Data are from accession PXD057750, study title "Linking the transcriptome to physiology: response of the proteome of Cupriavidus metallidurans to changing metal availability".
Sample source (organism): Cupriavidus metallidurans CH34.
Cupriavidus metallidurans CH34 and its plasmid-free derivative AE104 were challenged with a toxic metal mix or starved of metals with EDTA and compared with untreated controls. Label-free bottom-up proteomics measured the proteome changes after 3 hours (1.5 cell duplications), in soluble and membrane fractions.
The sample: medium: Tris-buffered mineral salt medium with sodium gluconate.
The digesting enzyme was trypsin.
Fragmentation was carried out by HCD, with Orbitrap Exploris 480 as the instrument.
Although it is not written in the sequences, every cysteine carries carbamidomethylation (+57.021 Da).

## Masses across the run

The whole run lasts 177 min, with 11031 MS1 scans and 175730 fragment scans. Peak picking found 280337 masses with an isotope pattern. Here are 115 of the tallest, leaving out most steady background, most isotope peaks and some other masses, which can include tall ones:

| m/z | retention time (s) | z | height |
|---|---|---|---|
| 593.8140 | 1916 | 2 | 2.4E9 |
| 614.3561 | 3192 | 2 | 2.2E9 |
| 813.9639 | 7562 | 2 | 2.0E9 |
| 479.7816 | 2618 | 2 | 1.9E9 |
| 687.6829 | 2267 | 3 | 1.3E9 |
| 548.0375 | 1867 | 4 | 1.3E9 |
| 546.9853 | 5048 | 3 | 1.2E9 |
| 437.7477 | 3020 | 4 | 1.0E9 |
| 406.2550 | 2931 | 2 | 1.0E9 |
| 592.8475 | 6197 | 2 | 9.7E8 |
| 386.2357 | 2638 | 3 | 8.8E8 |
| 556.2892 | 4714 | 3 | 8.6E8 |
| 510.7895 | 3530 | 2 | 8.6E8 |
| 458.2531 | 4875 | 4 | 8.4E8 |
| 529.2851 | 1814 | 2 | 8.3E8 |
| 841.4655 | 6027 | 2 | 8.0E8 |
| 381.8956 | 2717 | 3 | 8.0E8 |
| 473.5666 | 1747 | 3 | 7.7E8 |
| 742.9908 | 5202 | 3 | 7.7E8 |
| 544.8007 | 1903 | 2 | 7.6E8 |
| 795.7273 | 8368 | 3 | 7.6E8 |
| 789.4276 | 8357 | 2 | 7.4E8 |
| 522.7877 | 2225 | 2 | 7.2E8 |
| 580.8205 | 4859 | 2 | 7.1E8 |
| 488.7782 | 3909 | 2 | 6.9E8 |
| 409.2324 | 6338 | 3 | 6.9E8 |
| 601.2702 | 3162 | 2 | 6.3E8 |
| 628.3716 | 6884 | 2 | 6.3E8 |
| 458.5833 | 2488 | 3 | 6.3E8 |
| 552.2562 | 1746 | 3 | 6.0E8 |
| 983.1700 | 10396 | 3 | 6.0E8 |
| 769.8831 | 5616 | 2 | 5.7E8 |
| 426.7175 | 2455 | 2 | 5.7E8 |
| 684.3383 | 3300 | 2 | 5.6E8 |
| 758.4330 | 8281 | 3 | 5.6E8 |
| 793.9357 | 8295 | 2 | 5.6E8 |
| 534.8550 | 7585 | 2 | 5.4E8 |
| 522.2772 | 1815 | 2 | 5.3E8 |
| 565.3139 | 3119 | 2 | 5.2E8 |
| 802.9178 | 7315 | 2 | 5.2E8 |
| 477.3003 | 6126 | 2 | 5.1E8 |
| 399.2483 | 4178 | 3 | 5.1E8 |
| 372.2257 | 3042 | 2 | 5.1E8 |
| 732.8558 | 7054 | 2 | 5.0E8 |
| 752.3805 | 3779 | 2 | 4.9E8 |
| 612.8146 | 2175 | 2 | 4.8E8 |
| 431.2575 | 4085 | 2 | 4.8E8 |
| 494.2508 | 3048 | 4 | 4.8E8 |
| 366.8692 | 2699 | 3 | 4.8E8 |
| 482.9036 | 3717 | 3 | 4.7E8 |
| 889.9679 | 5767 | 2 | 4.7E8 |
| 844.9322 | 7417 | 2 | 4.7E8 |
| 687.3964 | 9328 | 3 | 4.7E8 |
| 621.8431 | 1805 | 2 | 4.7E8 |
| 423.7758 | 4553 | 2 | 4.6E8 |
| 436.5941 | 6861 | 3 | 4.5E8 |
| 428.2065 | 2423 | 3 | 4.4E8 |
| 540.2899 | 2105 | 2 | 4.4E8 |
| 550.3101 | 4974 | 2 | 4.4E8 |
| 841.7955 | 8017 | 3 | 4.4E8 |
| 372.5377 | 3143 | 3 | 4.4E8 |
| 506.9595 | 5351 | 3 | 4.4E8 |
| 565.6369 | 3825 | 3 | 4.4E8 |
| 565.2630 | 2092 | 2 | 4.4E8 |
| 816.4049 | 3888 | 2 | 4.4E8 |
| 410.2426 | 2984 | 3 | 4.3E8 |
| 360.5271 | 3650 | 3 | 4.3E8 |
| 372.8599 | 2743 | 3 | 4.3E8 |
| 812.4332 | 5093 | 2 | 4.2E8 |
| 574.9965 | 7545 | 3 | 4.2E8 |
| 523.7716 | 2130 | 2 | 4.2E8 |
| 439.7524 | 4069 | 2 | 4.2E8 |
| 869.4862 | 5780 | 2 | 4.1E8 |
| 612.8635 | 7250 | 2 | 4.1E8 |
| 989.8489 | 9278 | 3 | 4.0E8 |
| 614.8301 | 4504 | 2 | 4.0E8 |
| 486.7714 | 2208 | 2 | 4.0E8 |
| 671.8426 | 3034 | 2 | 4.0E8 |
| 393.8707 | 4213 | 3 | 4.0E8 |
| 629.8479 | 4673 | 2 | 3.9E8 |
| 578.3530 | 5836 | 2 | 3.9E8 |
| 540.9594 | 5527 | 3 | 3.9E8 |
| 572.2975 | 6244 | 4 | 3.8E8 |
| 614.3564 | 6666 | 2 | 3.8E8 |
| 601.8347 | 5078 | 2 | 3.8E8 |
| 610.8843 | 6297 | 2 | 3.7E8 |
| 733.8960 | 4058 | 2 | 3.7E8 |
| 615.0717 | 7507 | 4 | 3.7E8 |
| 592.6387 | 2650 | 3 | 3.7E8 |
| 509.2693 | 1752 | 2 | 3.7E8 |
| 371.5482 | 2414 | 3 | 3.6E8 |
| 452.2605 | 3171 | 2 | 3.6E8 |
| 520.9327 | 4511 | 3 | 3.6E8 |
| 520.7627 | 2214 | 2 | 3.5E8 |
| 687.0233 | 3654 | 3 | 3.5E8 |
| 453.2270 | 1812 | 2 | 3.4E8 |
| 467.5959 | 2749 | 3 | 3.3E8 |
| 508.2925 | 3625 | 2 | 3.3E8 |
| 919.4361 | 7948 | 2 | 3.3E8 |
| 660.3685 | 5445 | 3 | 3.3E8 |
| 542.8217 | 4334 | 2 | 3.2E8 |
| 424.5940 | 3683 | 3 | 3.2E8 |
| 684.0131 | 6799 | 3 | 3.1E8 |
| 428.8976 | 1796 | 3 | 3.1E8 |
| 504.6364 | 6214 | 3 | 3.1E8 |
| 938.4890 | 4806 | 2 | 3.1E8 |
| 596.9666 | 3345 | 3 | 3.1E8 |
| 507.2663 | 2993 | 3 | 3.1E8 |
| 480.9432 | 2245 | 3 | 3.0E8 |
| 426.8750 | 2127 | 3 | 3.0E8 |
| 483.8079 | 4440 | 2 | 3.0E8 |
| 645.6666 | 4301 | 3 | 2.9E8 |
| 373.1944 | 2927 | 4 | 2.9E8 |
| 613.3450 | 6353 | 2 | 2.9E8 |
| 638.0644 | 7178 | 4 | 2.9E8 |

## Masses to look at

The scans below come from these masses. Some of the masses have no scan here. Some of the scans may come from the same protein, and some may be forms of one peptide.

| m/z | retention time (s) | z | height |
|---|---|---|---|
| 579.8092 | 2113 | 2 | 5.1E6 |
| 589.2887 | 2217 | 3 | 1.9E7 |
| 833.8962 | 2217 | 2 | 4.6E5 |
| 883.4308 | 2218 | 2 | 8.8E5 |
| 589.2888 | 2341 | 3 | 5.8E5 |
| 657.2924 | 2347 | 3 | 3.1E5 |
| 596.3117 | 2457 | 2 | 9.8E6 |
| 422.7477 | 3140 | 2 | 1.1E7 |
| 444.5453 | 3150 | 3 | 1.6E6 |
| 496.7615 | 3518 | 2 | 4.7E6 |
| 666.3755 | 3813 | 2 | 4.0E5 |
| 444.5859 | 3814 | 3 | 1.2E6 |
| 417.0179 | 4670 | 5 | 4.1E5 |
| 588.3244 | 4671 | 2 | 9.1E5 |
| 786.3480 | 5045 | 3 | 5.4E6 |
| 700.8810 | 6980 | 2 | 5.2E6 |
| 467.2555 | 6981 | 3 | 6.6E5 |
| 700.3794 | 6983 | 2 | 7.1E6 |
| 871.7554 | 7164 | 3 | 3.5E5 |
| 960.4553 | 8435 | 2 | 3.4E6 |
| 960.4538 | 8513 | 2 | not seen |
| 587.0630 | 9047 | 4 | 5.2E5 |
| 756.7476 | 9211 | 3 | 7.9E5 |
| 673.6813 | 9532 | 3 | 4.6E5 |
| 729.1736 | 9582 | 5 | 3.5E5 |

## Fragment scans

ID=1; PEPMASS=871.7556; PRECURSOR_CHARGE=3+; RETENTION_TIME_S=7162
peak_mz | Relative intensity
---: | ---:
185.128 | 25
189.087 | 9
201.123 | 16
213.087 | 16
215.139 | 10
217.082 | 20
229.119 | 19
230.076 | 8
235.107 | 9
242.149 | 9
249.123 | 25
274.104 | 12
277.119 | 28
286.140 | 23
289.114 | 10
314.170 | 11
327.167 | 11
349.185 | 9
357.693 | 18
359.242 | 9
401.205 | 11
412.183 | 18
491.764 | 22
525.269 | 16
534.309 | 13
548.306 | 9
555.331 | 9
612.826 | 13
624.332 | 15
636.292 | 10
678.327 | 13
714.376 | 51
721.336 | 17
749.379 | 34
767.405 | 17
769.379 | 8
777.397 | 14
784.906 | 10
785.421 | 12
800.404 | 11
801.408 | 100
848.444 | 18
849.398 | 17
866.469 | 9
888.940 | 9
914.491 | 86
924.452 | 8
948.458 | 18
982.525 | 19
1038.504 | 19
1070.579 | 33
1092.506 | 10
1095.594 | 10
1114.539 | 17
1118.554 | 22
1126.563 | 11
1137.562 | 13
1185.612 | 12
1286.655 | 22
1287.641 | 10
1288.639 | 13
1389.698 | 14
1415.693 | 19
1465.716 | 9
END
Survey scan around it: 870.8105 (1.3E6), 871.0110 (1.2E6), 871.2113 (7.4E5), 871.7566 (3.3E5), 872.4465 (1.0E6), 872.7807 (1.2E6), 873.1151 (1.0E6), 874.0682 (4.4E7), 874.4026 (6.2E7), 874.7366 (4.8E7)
Assignments: 721.34: y7 | 849.40: y8 | 948.46: y9 | 1118.55: y11 | 412.18: b4 | 525.27: b5 | 624.33: b6 | 1092.51: y21-NH3(2+)
ID: NPEAIVPYSYAGTMGLVQGESMAAR with an M+1 precursor
Est. probability: 0.90
Alternatives: nothing close

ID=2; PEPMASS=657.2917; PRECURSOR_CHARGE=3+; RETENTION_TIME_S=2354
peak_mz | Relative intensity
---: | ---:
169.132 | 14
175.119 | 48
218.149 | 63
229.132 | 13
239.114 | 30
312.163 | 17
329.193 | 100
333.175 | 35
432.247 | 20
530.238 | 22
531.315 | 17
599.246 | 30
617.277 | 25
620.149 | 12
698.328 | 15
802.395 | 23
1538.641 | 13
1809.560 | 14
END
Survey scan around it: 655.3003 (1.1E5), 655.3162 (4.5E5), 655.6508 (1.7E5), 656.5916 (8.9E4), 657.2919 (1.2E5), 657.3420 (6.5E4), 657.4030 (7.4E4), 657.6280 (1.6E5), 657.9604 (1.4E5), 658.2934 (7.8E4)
Assignments: 218.15: y2 | 333.18: y3 | 432.25: y4 | 531.32: y5 | 239.11: b2 | 530.24: b5 | 617.28: b6 | 1538.64: b14 | 599.25: b6-H2O | 698.33: b7-H2O
ID: HTYGASVGM(ox)DM(ox)EQVVDAK
Est. probability: 0.90
Alternatives: nothing close

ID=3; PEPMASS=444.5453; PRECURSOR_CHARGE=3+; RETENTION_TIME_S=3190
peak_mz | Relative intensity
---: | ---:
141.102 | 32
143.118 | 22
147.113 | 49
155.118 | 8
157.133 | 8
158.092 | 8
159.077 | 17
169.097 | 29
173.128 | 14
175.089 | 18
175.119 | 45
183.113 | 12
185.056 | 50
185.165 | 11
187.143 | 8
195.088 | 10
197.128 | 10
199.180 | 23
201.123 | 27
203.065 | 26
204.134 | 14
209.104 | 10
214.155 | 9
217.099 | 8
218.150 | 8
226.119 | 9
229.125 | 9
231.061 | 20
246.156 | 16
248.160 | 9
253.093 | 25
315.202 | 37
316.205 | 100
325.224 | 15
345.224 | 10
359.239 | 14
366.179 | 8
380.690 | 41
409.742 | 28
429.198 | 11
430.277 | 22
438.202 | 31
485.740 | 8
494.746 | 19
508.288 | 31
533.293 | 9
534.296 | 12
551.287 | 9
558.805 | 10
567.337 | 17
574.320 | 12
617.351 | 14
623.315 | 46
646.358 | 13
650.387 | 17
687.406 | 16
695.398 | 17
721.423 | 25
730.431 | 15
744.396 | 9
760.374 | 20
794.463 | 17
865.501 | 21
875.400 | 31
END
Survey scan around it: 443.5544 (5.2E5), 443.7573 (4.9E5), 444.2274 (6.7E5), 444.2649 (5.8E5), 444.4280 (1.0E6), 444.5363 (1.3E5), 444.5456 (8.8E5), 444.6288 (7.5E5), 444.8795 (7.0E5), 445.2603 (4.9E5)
Assignments: 175.12: y1 | 246.16: y2 | 345.22: y3 | 508.29: y4 | 623.32: y5 | 760.37: y6 | 380.69: y6(2+) | 875.40: y7 | 438.20: y7(2+) | 494.75: y8(2+) | 551.29: y9(2+) | 231.06: b2 | 158.09: y1-NH3 | 429.20: y7-H2O(2+) | 485.74: y8-H2O(2+) | 203.07: a2 | 366.18: internal IDH
ID: DDLIDHDYVAR
Est. probability: 0.99
Alternatives: nothing close

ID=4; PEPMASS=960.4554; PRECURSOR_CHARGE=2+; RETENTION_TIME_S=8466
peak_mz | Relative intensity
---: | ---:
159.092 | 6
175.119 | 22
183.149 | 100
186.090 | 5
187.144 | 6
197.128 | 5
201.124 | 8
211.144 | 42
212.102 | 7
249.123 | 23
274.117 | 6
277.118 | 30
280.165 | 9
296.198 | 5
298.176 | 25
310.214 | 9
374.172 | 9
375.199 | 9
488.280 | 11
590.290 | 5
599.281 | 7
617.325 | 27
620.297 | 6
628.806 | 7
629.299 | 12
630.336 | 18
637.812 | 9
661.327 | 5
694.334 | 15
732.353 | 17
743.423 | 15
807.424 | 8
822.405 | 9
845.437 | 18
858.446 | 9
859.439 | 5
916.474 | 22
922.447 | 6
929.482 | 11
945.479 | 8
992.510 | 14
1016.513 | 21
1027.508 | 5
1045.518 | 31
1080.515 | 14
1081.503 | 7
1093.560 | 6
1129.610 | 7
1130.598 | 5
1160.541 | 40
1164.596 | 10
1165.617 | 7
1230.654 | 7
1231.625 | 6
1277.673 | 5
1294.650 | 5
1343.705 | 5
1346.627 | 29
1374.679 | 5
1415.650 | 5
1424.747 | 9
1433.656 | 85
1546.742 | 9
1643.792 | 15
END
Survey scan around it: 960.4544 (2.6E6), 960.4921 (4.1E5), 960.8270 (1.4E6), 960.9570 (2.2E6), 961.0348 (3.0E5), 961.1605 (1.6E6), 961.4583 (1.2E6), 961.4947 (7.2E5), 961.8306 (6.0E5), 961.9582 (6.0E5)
Assignments: 175.12: y1 | 375.20: y3 | 488.28: y4 | 617.33: y5 | 732.35: y6 | 845.44: y7 | 916.47: y8 | 1045.52: y9 | 1160.54: y10 | 1346.63: y11 | 1433.66: y12 | 1546.74: y13 | 1643.79: y14 | 822.41: y14(2+) | 277.12: b2 | 374.17: b3 | 1027.51: y9-H2O | 1415.65: y12-H2O | 249.12: a2 | 183.15: internal PI-CO | 201.12: internal IS | 211.14: internal PI | 274.12: internal SW | 280.17: internal PIS-H2O | 298.18: internal PIS | 599.28: internal PISWD | 159.09: immonium W
ID: FEPISWDEALDEIAER
Est. probability: 0.99
Alternatives: nothing close

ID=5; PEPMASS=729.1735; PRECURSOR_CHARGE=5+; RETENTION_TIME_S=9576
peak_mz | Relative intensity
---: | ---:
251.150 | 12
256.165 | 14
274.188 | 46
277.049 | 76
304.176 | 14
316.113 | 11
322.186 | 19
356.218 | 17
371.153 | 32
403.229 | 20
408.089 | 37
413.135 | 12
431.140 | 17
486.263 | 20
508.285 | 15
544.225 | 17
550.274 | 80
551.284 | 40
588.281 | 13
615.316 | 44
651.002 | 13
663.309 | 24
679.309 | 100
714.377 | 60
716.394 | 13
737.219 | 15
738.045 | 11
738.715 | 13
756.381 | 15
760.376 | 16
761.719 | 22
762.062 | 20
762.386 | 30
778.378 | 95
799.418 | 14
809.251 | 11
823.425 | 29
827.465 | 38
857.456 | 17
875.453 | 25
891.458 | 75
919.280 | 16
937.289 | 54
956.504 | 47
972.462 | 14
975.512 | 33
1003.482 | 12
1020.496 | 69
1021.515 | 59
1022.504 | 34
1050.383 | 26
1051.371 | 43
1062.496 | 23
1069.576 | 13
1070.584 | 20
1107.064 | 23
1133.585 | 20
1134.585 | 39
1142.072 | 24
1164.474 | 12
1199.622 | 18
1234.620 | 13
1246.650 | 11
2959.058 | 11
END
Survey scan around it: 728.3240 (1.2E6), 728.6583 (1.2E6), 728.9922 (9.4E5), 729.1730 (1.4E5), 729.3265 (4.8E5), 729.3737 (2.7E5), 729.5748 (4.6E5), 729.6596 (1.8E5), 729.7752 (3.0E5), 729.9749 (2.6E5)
Against scan 3, this peptide measures about 2310.22 Da heavier. The peaks in common include scan 3's y4, y6 and y9(2+).
Assignments: 508.29: y4 | 760.38: y6 | 551.28: y9(2+) | 857.46: y14(2+) | 975.51: y16(2+) | 738.05: y18(3+) | 1142.07: y19(2+) | 761.72: y19(3+) | 799.42: y20(3+) | 251.15: b2 | 322.19: b3 | 550.27: b5 | 1062.50: b11 | 1021.52: b20(2+) | 304.18: b3-H2O | 256.17: internal AAL | 371.15: internal PGTD
ID: HIAPMPGTDAALALAMMHVLIRDDLIDHDYVAR
Est. probability: 0.90
Alternatives: nothing close

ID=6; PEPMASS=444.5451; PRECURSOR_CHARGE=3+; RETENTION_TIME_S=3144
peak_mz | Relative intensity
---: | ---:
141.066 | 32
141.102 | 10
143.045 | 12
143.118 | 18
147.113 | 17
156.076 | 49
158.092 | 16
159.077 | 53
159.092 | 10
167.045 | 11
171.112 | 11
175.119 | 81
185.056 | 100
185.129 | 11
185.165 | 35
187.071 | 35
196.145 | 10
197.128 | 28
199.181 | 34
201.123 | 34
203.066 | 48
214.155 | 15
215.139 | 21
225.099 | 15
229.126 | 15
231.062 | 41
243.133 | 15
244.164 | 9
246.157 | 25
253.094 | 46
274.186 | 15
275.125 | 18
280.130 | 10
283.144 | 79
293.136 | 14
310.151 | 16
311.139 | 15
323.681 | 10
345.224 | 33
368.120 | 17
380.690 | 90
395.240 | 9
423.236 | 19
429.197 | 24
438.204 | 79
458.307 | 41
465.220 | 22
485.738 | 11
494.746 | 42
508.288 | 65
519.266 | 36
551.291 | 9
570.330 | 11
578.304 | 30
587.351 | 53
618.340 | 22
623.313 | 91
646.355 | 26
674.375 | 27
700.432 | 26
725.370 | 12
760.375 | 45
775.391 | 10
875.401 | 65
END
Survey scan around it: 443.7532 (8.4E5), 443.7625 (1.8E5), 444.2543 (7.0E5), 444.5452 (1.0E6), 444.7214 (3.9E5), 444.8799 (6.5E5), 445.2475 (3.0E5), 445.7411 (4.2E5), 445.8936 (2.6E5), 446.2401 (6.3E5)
Same precursor as scan 3. Shared peaks include that scan's y4, y5, y6, y6(2+), y7, y7(2+), y8(2+) and y9(2+).
Assignments: 175.12: y1 | 246.16: y2 | 345.22: y3 | 508.29: y4 | 623.31: y5 | 760.38: y6 | 380.69: y6(2+) | 875.40: y7 | 438.20: y7(2+) | 494.75: y8(2+) | 551.29: y9(2+) | 231.06: b2 | 158.09: y1-NH3 | 229.13: y2-NH3 | 429.20: y7-H2O(2+) | 485.74: y8-H2O(2+) | 203.07: a2 | 143.12: internal VA-CO | 171.11: internal VA | 225.10: internal DH-CO | 253.09: internal DH | 368.12: internal DHD
ID: DDLIDHDYVAR
Est. probability: 0.99
Alternatives: nothing close

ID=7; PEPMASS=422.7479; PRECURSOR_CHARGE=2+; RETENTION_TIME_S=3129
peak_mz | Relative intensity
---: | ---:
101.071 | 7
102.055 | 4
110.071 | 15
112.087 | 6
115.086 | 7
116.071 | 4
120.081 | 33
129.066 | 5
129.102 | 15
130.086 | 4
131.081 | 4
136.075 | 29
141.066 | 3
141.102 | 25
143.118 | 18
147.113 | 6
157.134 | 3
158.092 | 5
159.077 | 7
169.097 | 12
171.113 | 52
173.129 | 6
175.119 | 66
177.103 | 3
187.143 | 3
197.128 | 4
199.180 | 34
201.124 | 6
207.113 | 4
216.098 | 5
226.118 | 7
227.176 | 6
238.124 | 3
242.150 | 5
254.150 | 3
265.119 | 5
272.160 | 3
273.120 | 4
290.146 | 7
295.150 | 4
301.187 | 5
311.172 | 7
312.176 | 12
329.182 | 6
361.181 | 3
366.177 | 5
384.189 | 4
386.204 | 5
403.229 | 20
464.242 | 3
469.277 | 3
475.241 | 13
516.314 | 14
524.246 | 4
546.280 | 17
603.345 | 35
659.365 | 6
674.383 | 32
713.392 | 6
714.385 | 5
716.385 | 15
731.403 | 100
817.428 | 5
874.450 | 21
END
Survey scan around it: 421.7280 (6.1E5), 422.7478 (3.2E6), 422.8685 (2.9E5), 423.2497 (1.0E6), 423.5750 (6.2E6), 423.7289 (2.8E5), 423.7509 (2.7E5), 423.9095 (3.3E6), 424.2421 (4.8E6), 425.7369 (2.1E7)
Assignments: 175.12: y1 | 290.15: y2 | 403.23: y3 | 516.31: y4 | 603.35: y5 | 674.38: y6 | 731.40: y7 | 171.11: b2 | 242.15: b3 | 329.18: b4 | 158.09: y1-NH3 | 273.12: y2-NH3 | 386.20: y3-NH3 | 713.39: y7-H2O | 311.17: b4-H2O | 143.12: a2 | 301.19: a4 | 101.07: internal GA-CO | 129.07: internal GA | 131.08: internal AS-CO | 141.07: internal AS-H2O | 159.08: internal AS | 173.13: internal SL-CO | 201.12: internal SL | 216.10: internal GAS | 254.15: internal ASL-H2O | 272.16: internal ASL | 112.09: immonium R-NH3
ID: LGASLLDR
Est. probability: 0.99
Alternatives: nothing close
Likely interfering peptide: LIPAGTGLAYHR, 3+, precursor 423.58. Ions: 227.18: b2 | 312.18: y2 | 475.24: y3 | 546.28: y4 | 659.37: y5 | 716.39: y6 | 817.43: y7 | 874.45: y8

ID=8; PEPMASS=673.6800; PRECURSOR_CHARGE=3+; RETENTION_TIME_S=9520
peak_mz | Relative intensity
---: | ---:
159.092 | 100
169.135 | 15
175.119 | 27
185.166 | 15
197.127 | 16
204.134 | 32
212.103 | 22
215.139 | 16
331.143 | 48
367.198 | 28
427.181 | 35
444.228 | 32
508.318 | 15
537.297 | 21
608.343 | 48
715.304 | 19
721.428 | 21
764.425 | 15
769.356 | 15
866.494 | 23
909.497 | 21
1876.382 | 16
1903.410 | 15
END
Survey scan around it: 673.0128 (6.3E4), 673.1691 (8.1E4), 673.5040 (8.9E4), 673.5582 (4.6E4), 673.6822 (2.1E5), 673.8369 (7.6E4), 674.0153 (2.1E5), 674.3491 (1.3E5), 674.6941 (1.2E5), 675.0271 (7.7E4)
Assignments: 204.13: y2 | 367.20: y3 | 537.30: y5 | 608.34: y6 | 721.43: y7 | 331.14: b3 | 444.23: b4 | 169.14: internal PV-CO | 197.13: internal PV | 427.18: internal PVDD | 159.09: immonium W
ID: ICGIPVDDIEWLAGLYGK
Est. probability: 0.90
Alternatives: nothing close

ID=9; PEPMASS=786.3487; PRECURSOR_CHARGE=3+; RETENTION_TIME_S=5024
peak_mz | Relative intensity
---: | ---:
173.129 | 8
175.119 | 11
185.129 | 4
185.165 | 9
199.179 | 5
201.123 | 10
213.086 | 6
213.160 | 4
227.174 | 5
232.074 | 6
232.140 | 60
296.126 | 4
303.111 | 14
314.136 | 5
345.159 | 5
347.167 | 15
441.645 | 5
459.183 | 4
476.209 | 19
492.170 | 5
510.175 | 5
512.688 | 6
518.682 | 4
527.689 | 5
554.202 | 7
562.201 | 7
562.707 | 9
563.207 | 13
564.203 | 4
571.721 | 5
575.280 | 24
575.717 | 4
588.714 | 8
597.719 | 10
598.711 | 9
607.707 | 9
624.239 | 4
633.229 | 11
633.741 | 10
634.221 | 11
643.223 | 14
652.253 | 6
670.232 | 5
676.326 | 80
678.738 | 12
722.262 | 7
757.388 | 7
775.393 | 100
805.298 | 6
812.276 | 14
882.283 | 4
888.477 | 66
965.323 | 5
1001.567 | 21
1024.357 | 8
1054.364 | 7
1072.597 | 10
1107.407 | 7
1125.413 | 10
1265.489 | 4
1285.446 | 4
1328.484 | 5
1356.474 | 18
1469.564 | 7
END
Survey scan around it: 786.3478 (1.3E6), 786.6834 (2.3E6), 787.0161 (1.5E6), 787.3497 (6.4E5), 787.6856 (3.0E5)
Assignments: 175.12: y1 | 232.14: y2 | 347.17: y3 | 476.21: y4 | 575.28: y5 | 676.33: y6 | 775.39: y7 | 888.48: y8 | 1001.57: y9 | 1072.60: y10 | 303.11: b3 | 652.25: b6 | 812.28: b7 | 1024.36: b9 | 512.69: b9(2+) | 1125.41: b10 | 563.21: b10(2+) | 1285.45: b11 | 643.22: b11(2+) | 1356.47: b12 | 678.74: b12(2+) | 1469.56: b13 | 459.18: y4-NH3 | 757.39: y7-H2O | 1107.41: b10-H2O | 554.20: b10-H2O(2+) | 634.22: b11-H2O(2+) | 1328.48: a12 | 173.13: internal VT-CO | 185.13: internal AL | 185.17: internal LV-CO | 199.18: internal LL-CO | 201.12: internal VT | 213.09: internal PD | 213.16: internal LV | 227.17: internal LL | 232.07: internal AC | 296.13: internal PDT-H2O | 314.14: internal PDT | 345.16: internal CAL | 510.18: internal CPHD
ID: AACPHDCPDTCALLVTVEDGR
Est. probability: 0.99
Alternatives: nothing close

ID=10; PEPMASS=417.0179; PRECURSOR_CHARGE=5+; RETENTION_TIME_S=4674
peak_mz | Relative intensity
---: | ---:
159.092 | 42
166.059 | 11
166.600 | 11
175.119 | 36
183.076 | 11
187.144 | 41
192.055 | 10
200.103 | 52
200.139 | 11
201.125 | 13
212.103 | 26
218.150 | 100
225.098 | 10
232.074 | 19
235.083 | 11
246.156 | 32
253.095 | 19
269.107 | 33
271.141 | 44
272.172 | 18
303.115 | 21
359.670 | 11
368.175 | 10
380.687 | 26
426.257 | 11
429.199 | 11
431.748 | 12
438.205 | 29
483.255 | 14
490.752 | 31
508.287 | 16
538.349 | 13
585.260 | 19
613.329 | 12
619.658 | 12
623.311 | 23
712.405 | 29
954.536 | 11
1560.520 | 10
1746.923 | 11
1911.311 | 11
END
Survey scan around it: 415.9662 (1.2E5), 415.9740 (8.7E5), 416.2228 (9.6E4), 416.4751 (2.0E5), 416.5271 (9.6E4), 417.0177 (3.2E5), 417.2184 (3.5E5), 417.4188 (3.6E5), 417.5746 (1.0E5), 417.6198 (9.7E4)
Against scan 3, this peptide measures about 749.44 Da heavier. Shared peaks include that scan's y1, y2, y4, y5, y6(2+) and y7(2+).
Assignments: 175.12: y1 | 246.16: y2 | 508.29: y4 | 623.31: y5 | 380.69: y6(2+) | 438.21: y7(2+) | 269.11: b2 | 368.18: b3 | 490.75: b8(2+) | 429.20: y7-H2O(2+)
ID: MHVLIRDDLIDHDYVAR
Est. probability: 0.99
Alternatives: nothing close

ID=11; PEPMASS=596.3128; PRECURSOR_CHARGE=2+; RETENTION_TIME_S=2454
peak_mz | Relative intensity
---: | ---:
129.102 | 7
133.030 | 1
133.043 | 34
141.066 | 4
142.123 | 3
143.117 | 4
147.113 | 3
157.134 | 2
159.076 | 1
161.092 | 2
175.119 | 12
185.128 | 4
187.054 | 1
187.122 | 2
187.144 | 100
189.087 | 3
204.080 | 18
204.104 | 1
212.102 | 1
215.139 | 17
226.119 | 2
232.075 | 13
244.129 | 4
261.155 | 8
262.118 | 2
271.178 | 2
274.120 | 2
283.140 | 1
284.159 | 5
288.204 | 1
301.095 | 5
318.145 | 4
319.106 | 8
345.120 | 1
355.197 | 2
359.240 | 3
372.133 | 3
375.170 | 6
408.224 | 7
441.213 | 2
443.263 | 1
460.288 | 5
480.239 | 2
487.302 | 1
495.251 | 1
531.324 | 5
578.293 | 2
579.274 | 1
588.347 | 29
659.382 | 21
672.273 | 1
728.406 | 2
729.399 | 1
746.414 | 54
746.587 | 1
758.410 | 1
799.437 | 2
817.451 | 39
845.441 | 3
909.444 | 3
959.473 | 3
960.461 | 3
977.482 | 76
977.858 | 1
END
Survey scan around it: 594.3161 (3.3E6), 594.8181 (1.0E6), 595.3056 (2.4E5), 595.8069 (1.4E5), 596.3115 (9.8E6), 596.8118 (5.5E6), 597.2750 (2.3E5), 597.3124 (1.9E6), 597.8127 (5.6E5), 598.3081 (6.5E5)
Assignments: 175.12: y1 | 288.20: y2 | 359.24: y3 | 460.29: y4 | 531.32: y5 | 588.35: y6 | 659.38: y7 | 746.41: y8 | 817.45: y9 | 977.48: y10 | 215.14: b2 | 375.17: b3 | 271.18: y2-NH3 | 443.26: y4-NH3 | 728.41: y8-H2O | 799.44: y9-H2O | 959.47: y10-H2O | 960.46: y10-NH3 | 480.24: y10-H2O(2+) | 187.14: a2 | 141.07: internal AS-H2O | 157.13: internal AL-CO | 159.08: internal AS | 185.13: internal AL | 204.08: internal CA-CO | 226.12: internal ATA-H2O | 232.08: internal CA | 244.13: internal ATA | 274.12: internal IC | 301.10: internal CAS-H2O | 319.11: internal CAS | 133.04: immonium C(cam)
ID: TICASAGATALR
Est. probability: 0.99
Alternatives: nothing close

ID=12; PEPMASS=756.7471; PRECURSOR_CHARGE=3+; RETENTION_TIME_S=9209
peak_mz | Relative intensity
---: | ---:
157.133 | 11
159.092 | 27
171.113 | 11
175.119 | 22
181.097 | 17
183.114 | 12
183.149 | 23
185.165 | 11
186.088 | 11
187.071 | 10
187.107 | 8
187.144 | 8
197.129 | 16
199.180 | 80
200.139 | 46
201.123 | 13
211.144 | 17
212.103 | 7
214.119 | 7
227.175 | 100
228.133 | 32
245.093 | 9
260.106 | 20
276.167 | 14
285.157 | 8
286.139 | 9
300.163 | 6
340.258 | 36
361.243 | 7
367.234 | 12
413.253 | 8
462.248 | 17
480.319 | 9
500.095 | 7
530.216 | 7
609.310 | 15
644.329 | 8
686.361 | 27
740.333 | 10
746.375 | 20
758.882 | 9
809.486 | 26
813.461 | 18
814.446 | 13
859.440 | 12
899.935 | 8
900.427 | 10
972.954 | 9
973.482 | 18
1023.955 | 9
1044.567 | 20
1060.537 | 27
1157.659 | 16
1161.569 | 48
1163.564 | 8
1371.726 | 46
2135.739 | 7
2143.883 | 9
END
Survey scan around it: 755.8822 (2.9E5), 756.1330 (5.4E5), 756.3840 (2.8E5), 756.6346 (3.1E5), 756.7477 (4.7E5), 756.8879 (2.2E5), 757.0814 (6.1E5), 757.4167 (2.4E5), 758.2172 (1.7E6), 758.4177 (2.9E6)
Assignments: 175.12: y1 | 276.17: y2 | 462.25: y3 | 609.31: y4 | 746.38: y5 | 973.48: y7 | 1060.54: y8 | 1161.57: y9 | 1371.73: y11 | 686.36: y11(2+) | 227.18: b2 | 340.26: b3 | 899.94: y15-NH3(2+) | 199.18: a2 | 183.15: internal PI-CO | 200.14: internal NL-CO | 211.14: internal PI | 212.10: internal NP | 228.13: internal NL | 413.25: internal IIW | 159.09: immonium W
ID: LIIIWGSNPITSNLHFWTR
Est. probability: 0.99
Alternatives: nothing close

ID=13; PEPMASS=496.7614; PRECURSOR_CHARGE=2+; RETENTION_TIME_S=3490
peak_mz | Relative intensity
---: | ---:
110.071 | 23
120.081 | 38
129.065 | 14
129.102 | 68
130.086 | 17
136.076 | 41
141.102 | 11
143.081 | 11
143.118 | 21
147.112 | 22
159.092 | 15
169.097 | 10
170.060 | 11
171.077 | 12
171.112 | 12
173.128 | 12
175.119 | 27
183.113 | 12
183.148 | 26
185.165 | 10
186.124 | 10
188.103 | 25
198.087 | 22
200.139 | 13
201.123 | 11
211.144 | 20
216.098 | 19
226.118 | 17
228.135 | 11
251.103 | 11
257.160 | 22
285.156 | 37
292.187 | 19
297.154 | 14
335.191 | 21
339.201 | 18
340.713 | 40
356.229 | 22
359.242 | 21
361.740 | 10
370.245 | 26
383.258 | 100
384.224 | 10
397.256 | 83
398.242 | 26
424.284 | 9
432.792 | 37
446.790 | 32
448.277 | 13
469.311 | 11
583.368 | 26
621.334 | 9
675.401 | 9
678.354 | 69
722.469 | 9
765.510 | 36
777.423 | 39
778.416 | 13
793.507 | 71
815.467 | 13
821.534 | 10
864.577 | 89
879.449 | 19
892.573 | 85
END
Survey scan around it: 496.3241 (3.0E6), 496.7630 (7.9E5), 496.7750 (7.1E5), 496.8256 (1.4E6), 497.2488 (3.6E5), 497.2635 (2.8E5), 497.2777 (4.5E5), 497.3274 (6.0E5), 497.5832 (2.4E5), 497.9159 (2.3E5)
Assignments: 175.12: y1 | 359.24: y3 | 621.33: y5 | 678.35: y6 | 777.42: y7 | 216.10: b2 | 198.09: b2-H2O | 297.15: b3-H2O | 188.10: a2 | 120.08: immonium F
ID: NTVGFDALR
Est. probability: 0.99
Alternatives: nothing close

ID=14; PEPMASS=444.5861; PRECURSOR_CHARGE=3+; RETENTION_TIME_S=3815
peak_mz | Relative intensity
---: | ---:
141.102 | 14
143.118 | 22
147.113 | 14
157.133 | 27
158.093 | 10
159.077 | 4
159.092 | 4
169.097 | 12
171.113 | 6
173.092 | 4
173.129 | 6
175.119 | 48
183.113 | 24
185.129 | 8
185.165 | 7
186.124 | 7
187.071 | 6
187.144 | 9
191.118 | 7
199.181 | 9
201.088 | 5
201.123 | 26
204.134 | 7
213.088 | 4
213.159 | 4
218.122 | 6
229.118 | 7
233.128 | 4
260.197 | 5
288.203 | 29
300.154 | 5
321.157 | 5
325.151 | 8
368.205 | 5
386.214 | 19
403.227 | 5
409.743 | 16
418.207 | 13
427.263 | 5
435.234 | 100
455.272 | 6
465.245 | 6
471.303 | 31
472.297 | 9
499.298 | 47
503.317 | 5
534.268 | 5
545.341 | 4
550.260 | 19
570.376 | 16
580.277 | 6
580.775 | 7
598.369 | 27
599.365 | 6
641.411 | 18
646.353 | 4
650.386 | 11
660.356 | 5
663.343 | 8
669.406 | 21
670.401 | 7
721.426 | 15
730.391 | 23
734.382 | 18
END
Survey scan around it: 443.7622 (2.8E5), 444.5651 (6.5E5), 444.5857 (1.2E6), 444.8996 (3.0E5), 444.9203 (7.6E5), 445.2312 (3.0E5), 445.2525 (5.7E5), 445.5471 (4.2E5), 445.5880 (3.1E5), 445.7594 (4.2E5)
Assignments: 175.12: y1 | 435.23: y3 | 218.12: y3(2+) | 550.26: y4 | 663.34: y5 | 734.38: y6 | 386.21: b4 | 499.30: b5 | 598.37: b6 | 669.41: b7 | 158.09: y1-NH3 | 321.16: y2-NH3 | 418.21: y3-NH3 | 368.21: b4-H2O | 471.30: a5 | 570.38: a6 | 641.41: a7 | 143.12: internal VA-CO | 157.13: internal AI-CO | 171.11: internal VA | 173.09: internal AT | 185.13: internal AI | 185.17: internal LV-CO | 201.12: internal ID-CO | 213.09: internal DP | 213.16: internal LV | 229.12: internal ID | 300.15: internal AID
ID: RGATLVAIDPYR
Est. probability: 0.99
Alternatives: nothing close

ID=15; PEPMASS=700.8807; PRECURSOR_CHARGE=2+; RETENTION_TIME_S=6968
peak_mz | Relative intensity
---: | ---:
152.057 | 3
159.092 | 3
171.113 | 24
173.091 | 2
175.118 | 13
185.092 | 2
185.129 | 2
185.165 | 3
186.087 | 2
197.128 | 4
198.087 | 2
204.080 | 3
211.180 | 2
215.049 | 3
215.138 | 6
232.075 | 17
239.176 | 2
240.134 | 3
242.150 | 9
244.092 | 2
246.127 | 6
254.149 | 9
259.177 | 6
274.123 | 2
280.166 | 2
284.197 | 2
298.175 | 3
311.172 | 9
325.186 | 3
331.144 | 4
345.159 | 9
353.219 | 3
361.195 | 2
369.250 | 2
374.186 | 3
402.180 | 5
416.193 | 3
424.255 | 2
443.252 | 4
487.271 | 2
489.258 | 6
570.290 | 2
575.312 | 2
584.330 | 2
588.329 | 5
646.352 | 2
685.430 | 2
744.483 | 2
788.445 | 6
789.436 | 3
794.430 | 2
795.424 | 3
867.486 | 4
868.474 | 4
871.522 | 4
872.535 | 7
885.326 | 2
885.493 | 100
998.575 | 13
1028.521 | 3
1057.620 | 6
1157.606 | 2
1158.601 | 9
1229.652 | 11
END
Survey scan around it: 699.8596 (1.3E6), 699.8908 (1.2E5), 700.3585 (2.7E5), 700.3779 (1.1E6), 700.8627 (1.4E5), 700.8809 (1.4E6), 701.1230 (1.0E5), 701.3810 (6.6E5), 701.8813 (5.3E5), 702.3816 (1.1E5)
Assignments: 175.12: y1 | 361.20: y2 | 489.26: y4 | 588.33: y5 | 788.45: y7 | 885.49: y8 | 443.25: y8(2+) | 998.58: y9 | 1158.60: y10 | 1229.65: y11 | 171.11: b2 | 242.15: b3 | 402.18: b4 | 867.49: y8-H2O | 868.47: y8-NH3 | 794.43: b8-H2O | 374.19: a4 | 185.09: internal PS | 204.08: internal AC-CO | 232.08: internal AC | 246.13: internal CL-CO | 274.12: internal CL | 280.17: internal LPS-H2O | 298.18: internal LPS | 331.14: internal VAC | 345.16: internal ACL | 159.09: immonium W
ID: AVACLPSLVGAWR with an M+1 precursor
Est. probability: 0.99
Alternatives: nothing close

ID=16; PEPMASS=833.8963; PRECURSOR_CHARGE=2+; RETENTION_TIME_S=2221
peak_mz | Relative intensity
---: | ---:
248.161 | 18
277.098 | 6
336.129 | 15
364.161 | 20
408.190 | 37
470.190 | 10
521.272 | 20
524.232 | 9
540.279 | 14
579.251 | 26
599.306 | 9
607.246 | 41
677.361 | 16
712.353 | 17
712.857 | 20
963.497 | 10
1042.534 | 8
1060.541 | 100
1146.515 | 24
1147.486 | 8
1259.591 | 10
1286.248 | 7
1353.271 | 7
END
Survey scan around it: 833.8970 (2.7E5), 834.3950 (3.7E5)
Assignments: 248.16: y2 | 408.19: y3 | 521.27: y4 | 677.36: y6 | 963.50: y9 | 1060.54: y10 | 599.31: y11(2+) | 712.35: y13(2+) | 470.19: b5 | 607.25: b6 | 524.23: b11(2+) | 1146.52: b12 | 1259.59: b13 | 1042.53: y10-H2O | 579.25: a6 | 364.16: internal PEH | 540.28: internal PGTQGV | 712.86: y13(2+) 13C
ID: AGDPEHPGTQGVLCTK
Est. probability: 0.99
Alternatives: nothing close

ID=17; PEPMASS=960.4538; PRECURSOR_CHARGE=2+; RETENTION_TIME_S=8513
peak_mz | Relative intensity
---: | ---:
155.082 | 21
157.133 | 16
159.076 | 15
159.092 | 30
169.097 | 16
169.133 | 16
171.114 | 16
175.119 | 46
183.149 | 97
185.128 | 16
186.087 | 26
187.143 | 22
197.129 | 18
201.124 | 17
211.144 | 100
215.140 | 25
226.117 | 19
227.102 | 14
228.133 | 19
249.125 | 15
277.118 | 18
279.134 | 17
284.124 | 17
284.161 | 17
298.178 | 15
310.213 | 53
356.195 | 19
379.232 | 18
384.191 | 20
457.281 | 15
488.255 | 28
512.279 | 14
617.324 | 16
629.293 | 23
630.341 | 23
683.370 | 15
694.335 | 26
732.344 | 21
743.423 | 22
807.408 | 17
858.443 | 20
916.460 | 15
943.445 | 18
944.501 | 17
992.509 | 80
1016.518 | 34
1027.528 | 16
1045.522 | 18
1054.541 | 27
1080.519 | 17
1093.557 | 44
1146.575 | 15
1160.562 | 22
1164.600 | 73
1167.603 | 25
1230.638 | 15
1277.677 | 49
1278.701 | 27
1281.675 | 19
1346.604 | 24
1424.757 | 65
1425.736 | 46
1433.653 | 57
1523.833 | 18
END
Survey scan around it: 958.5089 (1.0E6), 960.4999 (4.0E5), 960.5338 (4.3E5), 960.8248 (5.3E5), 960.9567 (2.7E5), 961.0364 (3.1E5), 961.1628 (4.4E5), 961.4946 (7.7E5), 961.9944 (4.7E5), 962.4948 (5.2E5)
Same precursor as scan 4. Shared peaks include that scan's y1, y5, y6, y8, y9, y10, y11 and y12.
Assignments: 175.12: y1 | 617.32: y5 | 732.34: y6 | 916.46: y8 | 1045.52: y9 | 1160.56: y10 | 1346.60: y11 | 1433.65: y12 | 277.12: b2 | 249.13: a2 | 159.09: immonium W
ID: FEPISWDEALDEIAER
Est. probability: 0.99
Alternatives: nothing close

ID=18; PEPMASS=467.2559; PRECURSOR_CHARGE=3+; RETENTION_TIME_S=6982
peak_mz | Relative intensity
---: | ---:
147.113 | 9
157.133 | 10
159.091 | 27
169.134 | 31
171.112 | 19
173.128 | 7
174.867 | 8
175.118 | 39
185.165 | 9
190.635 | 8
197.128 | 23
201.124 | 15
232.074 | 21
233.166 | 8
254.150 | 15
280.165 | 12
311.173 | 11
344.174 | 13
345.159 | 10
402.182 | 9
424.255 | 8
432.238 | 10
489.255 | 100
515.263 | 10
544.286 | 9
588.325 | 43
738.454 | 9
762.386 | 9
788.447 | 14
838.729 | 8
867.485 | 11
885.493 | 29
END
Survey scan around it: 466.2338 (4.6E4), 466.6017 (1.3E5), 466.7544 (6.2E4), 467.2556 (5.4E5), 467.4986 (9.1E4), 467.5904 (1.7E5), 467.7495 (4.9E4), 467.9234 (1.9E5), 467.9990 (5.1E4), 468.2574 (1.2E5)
Assignments: 175.12: y1 | 432.24: y3 | 489.26: y4 | 588.33: y5 | 788.45: y7 | 885.49: y8 | 171.11: b2 | 402.18: b4 | 515.26: b5 | 344.17: y2-NH3 | 867.49: y8-H2O | 173.13: internal SL-CO | 201.12: internal SL | 232.07: internal AC | 345.16: internal ACL | 159.09: immonium W
ID: AVACLPSLVGAWR
Est. probability: 0.99
Alternatives: nothing close

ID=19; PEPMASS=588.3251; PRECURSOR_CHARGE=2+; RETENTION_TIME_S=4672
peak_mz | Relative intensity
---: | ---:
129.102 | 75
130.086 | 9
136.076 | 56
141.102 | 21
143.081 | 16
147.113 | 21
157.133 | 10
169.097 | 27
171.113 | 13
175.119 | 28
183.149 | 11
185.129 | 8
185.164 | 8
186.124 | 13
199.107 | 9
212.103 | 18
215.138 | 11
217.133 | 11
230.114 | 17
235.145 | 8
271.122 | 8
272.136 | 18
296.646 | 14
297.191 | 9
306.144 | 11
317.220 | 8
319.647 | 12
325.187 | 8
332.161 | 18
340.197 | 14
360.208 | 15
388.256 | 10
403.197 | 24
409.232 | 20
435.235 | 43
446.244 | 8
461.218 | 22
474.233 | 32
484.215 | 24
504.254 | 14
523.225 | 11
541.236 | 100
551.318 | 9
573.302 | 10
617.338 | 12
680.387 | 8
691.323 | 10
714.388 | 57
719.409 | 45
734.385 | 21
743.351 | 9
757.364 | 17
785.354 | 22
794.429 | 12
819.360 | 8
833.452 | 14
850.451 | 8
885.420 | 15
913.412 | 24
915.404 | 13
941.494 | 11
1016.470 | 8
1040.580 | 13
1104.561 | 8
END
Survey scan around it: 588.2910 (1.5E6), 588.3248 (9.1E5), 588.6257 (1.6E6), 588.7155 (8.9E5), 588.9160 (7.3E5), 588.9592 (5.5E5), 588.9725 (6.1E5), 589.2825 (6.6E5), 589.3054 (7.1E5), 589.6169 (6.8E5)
Against scan 14, this peptide measures about 156.10 Da lighter. Recurring here: scan 14's y1, y3 and y6. Moved by the same mass: scan 14's b4 to 230.11 (b3 here).
Assignments: 175.12: y1 | 435.24: y3 | 734.39: y6 | 833.45: y7 | 230.11: b3 | 212.10: b3-H2O | 325.19: b4-H2O | 136.08: immonium Y
ID: GATLVAIDPYR
Est. probability: 0.99
Alternatives: nothing close
Likely interfering peptide: MSAGDSLYFNASIPHR, 3+, precursor 589.28. Ions: 409.23: y3 | 680.39: y6 | 794.43: y7 | 941.49: y8 | 1104.56: y9

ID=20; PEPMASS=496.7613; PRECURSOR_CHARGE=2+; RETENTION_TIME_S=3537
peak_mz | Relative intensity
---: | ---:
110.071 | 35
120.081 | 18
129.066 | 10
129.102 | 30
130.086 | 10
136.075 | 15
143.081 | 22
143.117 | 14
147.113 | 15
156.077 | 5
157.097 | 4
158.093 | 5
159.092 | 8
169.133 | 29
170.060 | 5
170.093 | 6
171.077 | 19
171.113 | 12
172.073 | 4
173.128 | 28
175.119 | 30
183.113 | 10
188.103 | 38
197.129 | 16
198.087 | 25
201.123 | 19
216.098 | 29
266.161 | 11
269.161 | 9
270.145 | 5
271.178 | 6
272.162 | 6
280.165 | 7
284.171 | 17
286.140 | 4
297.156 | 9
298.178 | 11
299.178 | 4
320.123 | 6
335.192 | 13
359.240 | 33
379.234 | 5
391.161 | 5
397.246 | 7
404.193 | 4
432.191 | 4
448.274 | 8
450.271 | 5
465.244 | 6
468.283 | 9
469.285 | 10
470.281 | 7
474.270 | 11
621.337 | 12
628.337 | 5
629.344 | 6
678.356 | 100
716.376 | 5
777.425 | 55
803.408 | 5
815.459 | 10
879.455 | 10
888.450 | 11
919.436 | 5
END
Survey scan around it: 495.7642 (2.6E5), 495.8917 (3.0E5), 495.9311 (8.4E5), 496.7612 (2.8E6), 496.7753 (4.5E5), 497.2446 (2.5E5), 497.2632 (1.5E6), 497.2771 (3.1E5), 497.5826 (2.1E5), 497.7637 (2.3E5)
The same precursor as scan 13. Shared peaks include scan 13's b2, y1, y3, y5, y6 and y7.
Assignments: 175.12: y1 | 359.24: y3 | 474.27: y4 | 621.34: y5 | 678.36: y6 | 777.43: y7 | 216.10: b2 | 158.09: y1-NH3 | 271.18: y2-NH3 | 198.09: b2-H2O | 297.16: b3-H2O | 188.10: a2 | 129.10: internal VG-CO | 157.10: internal VG | 173.13: internal TV-CO | 183.11: internal TV-H2O | 201.12: internal TV | 320.12: internal GFD | 391.16: internal GFDA | 120.08: immonium F
ID: NTVGFDALR
Est. probability: 0.99
Alternatives: nothing close
Likely interfering peptide: LGM(ox)NIISTK, 2+, precursor 496.78. Ions: 147.11: y1 | 171.11: b2 | 335.19: y3 | 432.19: b4 | 448.27: y4 | 879.46: y8

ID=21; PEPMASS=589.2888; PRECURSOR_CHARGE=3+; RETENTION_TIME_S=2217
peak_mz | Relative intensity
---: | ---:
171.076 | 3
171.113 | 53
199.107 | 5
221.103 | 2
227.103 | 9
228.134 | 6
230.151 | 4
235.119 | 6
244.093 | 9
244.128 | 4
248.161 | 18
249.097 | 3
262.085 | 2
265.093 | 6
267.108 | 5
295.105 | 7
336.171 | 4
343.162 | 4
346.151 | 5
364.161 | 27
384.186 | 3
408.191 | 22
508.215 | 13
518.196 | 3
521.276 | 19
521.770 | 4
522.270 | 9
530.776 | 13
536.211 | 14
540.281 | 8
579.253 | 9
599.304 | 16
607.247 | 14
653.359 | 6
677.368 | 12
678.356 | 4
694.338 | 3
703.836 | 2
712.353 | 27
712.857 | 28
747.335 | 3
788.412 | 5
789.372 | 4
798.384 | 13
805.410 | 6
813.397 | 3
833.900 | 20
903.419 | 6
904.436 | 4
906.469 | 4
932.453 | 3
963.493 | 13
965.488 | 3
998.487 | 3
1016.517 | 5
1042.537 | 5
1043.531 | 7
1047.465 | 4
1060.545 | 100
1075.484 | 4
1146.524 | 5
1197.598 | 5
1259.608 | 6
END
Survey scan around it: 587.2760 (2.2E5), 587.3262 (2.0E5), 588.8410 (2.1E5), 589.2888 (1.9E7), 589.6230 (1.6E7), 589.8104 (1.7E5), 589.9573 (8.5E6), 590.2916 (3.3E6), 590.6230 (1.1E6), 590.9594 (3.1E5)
Against scan 16, this peptide measures about 99.07 Da heavier. The two peak together, so the shorter may have broken off the longer in the ion source. Shared peaks include that scan's y2, y3, y4, y6, y9, y10, y11(2+) and y13(2+).
Assignments: 248.16: y2 | 408.19: y3 | 521.28: y4 | 677.37: y6 | 906.47: y8 | 963.49: y9 | 1060.55: y10 | 530.78: y10(2+) | 1197.60: y11 | 599.30: y11(2+) | 712.35: y13(2+) | 798.38: y15(2+) | 833.90: y16(2+) | 171.11: b2 | 228.13: b3 | 343.16: b4 | 1146.52: b12 | 230.15: y2-H2O | 1042.54: y10-H2O | 1043.53: y10-NH3 | 521.77: y10-H2O(2+) | 522.27: y10-NH3(2+) | 703.84: y13-NH3(2+) | 789.37: y15-H2O(2+) | 199.11: internal PE-CO | 227.10: internal PE | 235.12: internal HP | 244.09: internal AGD | 249.10: internal EH-H2O | 262.09: internal CT | 267.11: internal EH | 346.15: internal PEH-H2O | 364.16: internal PEH | 384.19: internal PGTQ | 540.28: internal PGTQGV | 712.86: y13(2+) 13C
ID: VAGDPEHPGTQGVLCTK
Est. probability: 0.99
Alternatives: nothing close

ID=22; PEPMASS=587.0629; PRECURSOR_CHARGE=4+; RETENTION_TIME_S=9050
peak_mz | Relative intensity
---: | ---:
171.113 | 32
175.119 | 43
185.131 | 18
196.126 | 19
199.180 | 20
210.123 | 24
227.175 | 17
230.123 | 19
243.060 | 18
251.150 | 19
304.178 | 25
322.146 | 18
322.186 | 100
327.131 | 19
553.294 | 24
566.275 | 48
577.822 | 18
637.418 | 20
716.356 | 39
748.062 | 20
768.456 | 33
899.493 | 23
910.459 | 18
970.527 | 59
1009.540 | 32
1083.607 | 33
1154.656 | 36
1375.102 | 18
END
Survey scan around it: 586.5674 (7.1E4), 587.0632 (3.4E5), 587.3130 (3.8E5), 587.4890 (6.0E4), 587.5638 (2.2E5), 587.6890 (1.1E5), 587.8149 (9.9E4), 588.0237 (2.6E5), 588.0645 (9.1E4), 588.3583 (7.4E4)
Assignments: 175.12: y1 | 637.42: y5 | 768.46: y6 | 899.49: y7 | 970.53: y8 | 1083.61: y9 | 1154.66: y10 | 577.82: y10(2+) | 251.15: b2 | 322.19: b3 | 210.12: b4(2+) | 566.28: b5 | 304.18: b3-H2O | 199.18: internal LI-CO | 227.18: internal LI
ID: HIAPM(ox)PGTDAALALAMMHVLIR
Est. probability: 0.99
Alternatives: nothing close

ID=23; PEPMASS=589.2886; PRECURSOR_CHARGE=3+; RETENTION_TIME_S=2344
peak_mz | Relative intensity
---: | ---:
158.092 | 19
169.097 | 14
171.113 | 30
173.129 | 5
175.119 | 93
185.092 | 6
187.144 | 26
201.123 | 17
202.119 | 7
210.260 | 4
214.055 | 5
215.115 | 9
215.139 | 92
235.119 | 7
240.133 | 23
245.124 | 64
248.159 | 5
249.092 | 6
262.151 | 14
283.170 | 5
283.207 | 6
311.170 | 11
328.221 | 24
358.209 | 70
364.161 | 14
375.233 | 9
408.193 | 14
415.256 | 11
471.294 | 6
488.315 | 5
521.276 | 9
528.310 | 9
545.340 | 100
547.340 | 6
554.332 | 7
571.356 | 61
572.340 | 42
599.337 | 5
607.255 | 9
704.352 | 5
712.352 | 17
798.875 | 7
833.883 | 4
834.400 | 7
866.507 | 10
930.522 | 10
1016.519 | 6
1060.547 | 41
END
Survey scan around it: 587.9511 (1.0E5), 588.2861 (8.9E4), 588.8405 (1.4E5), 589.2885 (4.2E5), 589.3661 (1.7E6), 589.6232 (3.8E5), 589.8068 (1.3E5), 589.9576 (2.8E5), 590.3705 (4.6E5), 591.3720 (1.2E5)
The same precursor as scan 21, but 2 min later. Shared peaks include scan 21's b2, y2, y3, y4, y10, y13(2+) and y16(2+).
Assignments: 248.16: y2 | 408.19: y3 | 521.28: y4 | 1060.55: y10 | 712.35: y13(2+) | 833.88: y16(2+) | 171.11: b2
ID: VAGDPEHPGTQGVLCTK
Est. probability: 0.90
Alternatives: nothing close

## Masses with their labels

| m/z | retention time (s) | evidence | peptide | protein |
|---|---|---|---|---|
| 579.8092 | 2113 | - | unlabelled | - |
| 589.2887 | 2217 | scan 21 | VAGDPEHPGTQGVLCTK | Molybdopterin oxidoreductase (Q1LIK3) |
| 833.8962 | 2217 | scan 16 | AGDPEHPGTQGVLCTK | Molybdopterin oxidoreductase (Q1LIK3) |
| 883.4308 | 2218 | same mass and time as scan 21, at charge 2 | VAGDPEHPGTQGVLCTK | Molybdopterin oxidoreductase (Q1LIK3) |
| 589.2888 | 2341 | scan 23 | VAGDPEHPGTQGVLCTK | Molybdopterin oxidoreductase (Q1LIK3) |
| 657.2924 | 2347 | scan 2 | HTYGASVGM(ox)DM(ox)EQVVDAK | Molybdopterin oxidoreductase (Q1LIK3) |
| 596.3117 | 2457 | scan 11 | TICASAGATALR | Molybdopterin oxidoreductase (Q1LIK3) |
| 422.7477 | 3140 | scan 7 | LGASLLDR | Molybdopterin oxidoreductase (Q1LIK3) |
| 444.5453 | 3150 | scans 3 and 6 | DDLIDHDYVAR | Molybdopterin oxidoreductase (Q1LIK3) |
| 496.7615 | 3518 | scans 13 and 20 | NTVGFDALR | Molybdopterin oxidoreductase (Q1LIK3) |
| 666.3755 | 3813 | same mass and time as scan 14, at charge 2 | RGATLVAIDPYR | Molybdopterin oxidoreductase (Q1LIK3) |
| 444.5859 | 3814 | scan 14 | RGATLVAIDPYR | Molybdopterin oxidoreductase (Q1LIK3) |
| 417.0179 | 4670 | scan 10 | MHVLIRDDLIDHDYVAR | Molybdopterin oxidoreductase (Q1LIK3) |
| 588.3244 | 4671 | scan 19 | GATLVAIDPYR | Molybdopterin oxidoreductase (Q1LIK3) |
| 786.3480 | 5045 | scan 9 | AACPHDCPDTCALLVTVEDGR | Molybdopterin oxidoreductase (Q1LIK3) |
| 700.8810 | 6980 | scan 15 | AVACLPSLVGAWR with an M+1 precursor | Molybdopterin oxidoreductase (Q1LIK3) |
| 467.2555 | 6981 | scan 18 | AVACLPSLVGAWR | Molybdopterin oxidoreductase (Q1LIK3) |
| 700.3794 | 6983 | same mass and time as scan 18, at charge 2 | AVACLPSLVGAWR | Molybdopterin oxidoreductase (Q1LIK3) |
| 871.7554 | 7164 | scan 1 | NPEAIVPYSYAGTMGLVQGESMAAR with an M+1 precursor | Molybdopterin oxidoreductase (Q1LIK3) |
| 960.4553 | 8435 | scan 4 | FEPISWDEALDEIAER | Molybdopterin oxidoreductase (Q1LIK3) |
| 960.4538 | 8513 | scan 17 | FEPISWDEALDEIAER | Molybdopterin oxidoreductase (Q1LIK3) |
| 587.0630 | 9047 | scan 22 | HIAPM(ox)PGTDAALALAMMHVLIR | Molybdopterin oxidoreductase (Q1LIK3) |
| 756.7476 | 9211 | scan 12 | LIIIWGSNPITSNLHFWTR | Molybdopterin oxidoreductase (Q1LIK3) |
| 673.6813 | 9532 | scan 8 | ICGIPVDDIEWLAGLYGK | Molybdopterin oxidoreductase (Q1LIK3) |
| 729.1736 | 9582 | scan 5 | HIAPMPGTDAALALAMMHVLIRDDLIDHDYVAR | Molybdopterin oxidoreductase (Q1LIK3) |

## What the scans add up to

- Scans 1, 2, 3, 4, 5, 6, 7, 8, 9, 10, 11, 12, 13, 14, 15, 16, 17, 18, 19, 20, 21, 22 and 23: 18 peptides of Molybdopterin oxidoreductase (Rmet_3151, Q1LIK3). These scans cover residues 8-28, 32-48, 77-92, 100-124, 129-185, 192-203, 213-254, 268-285 and 314-326 of its 701 residues.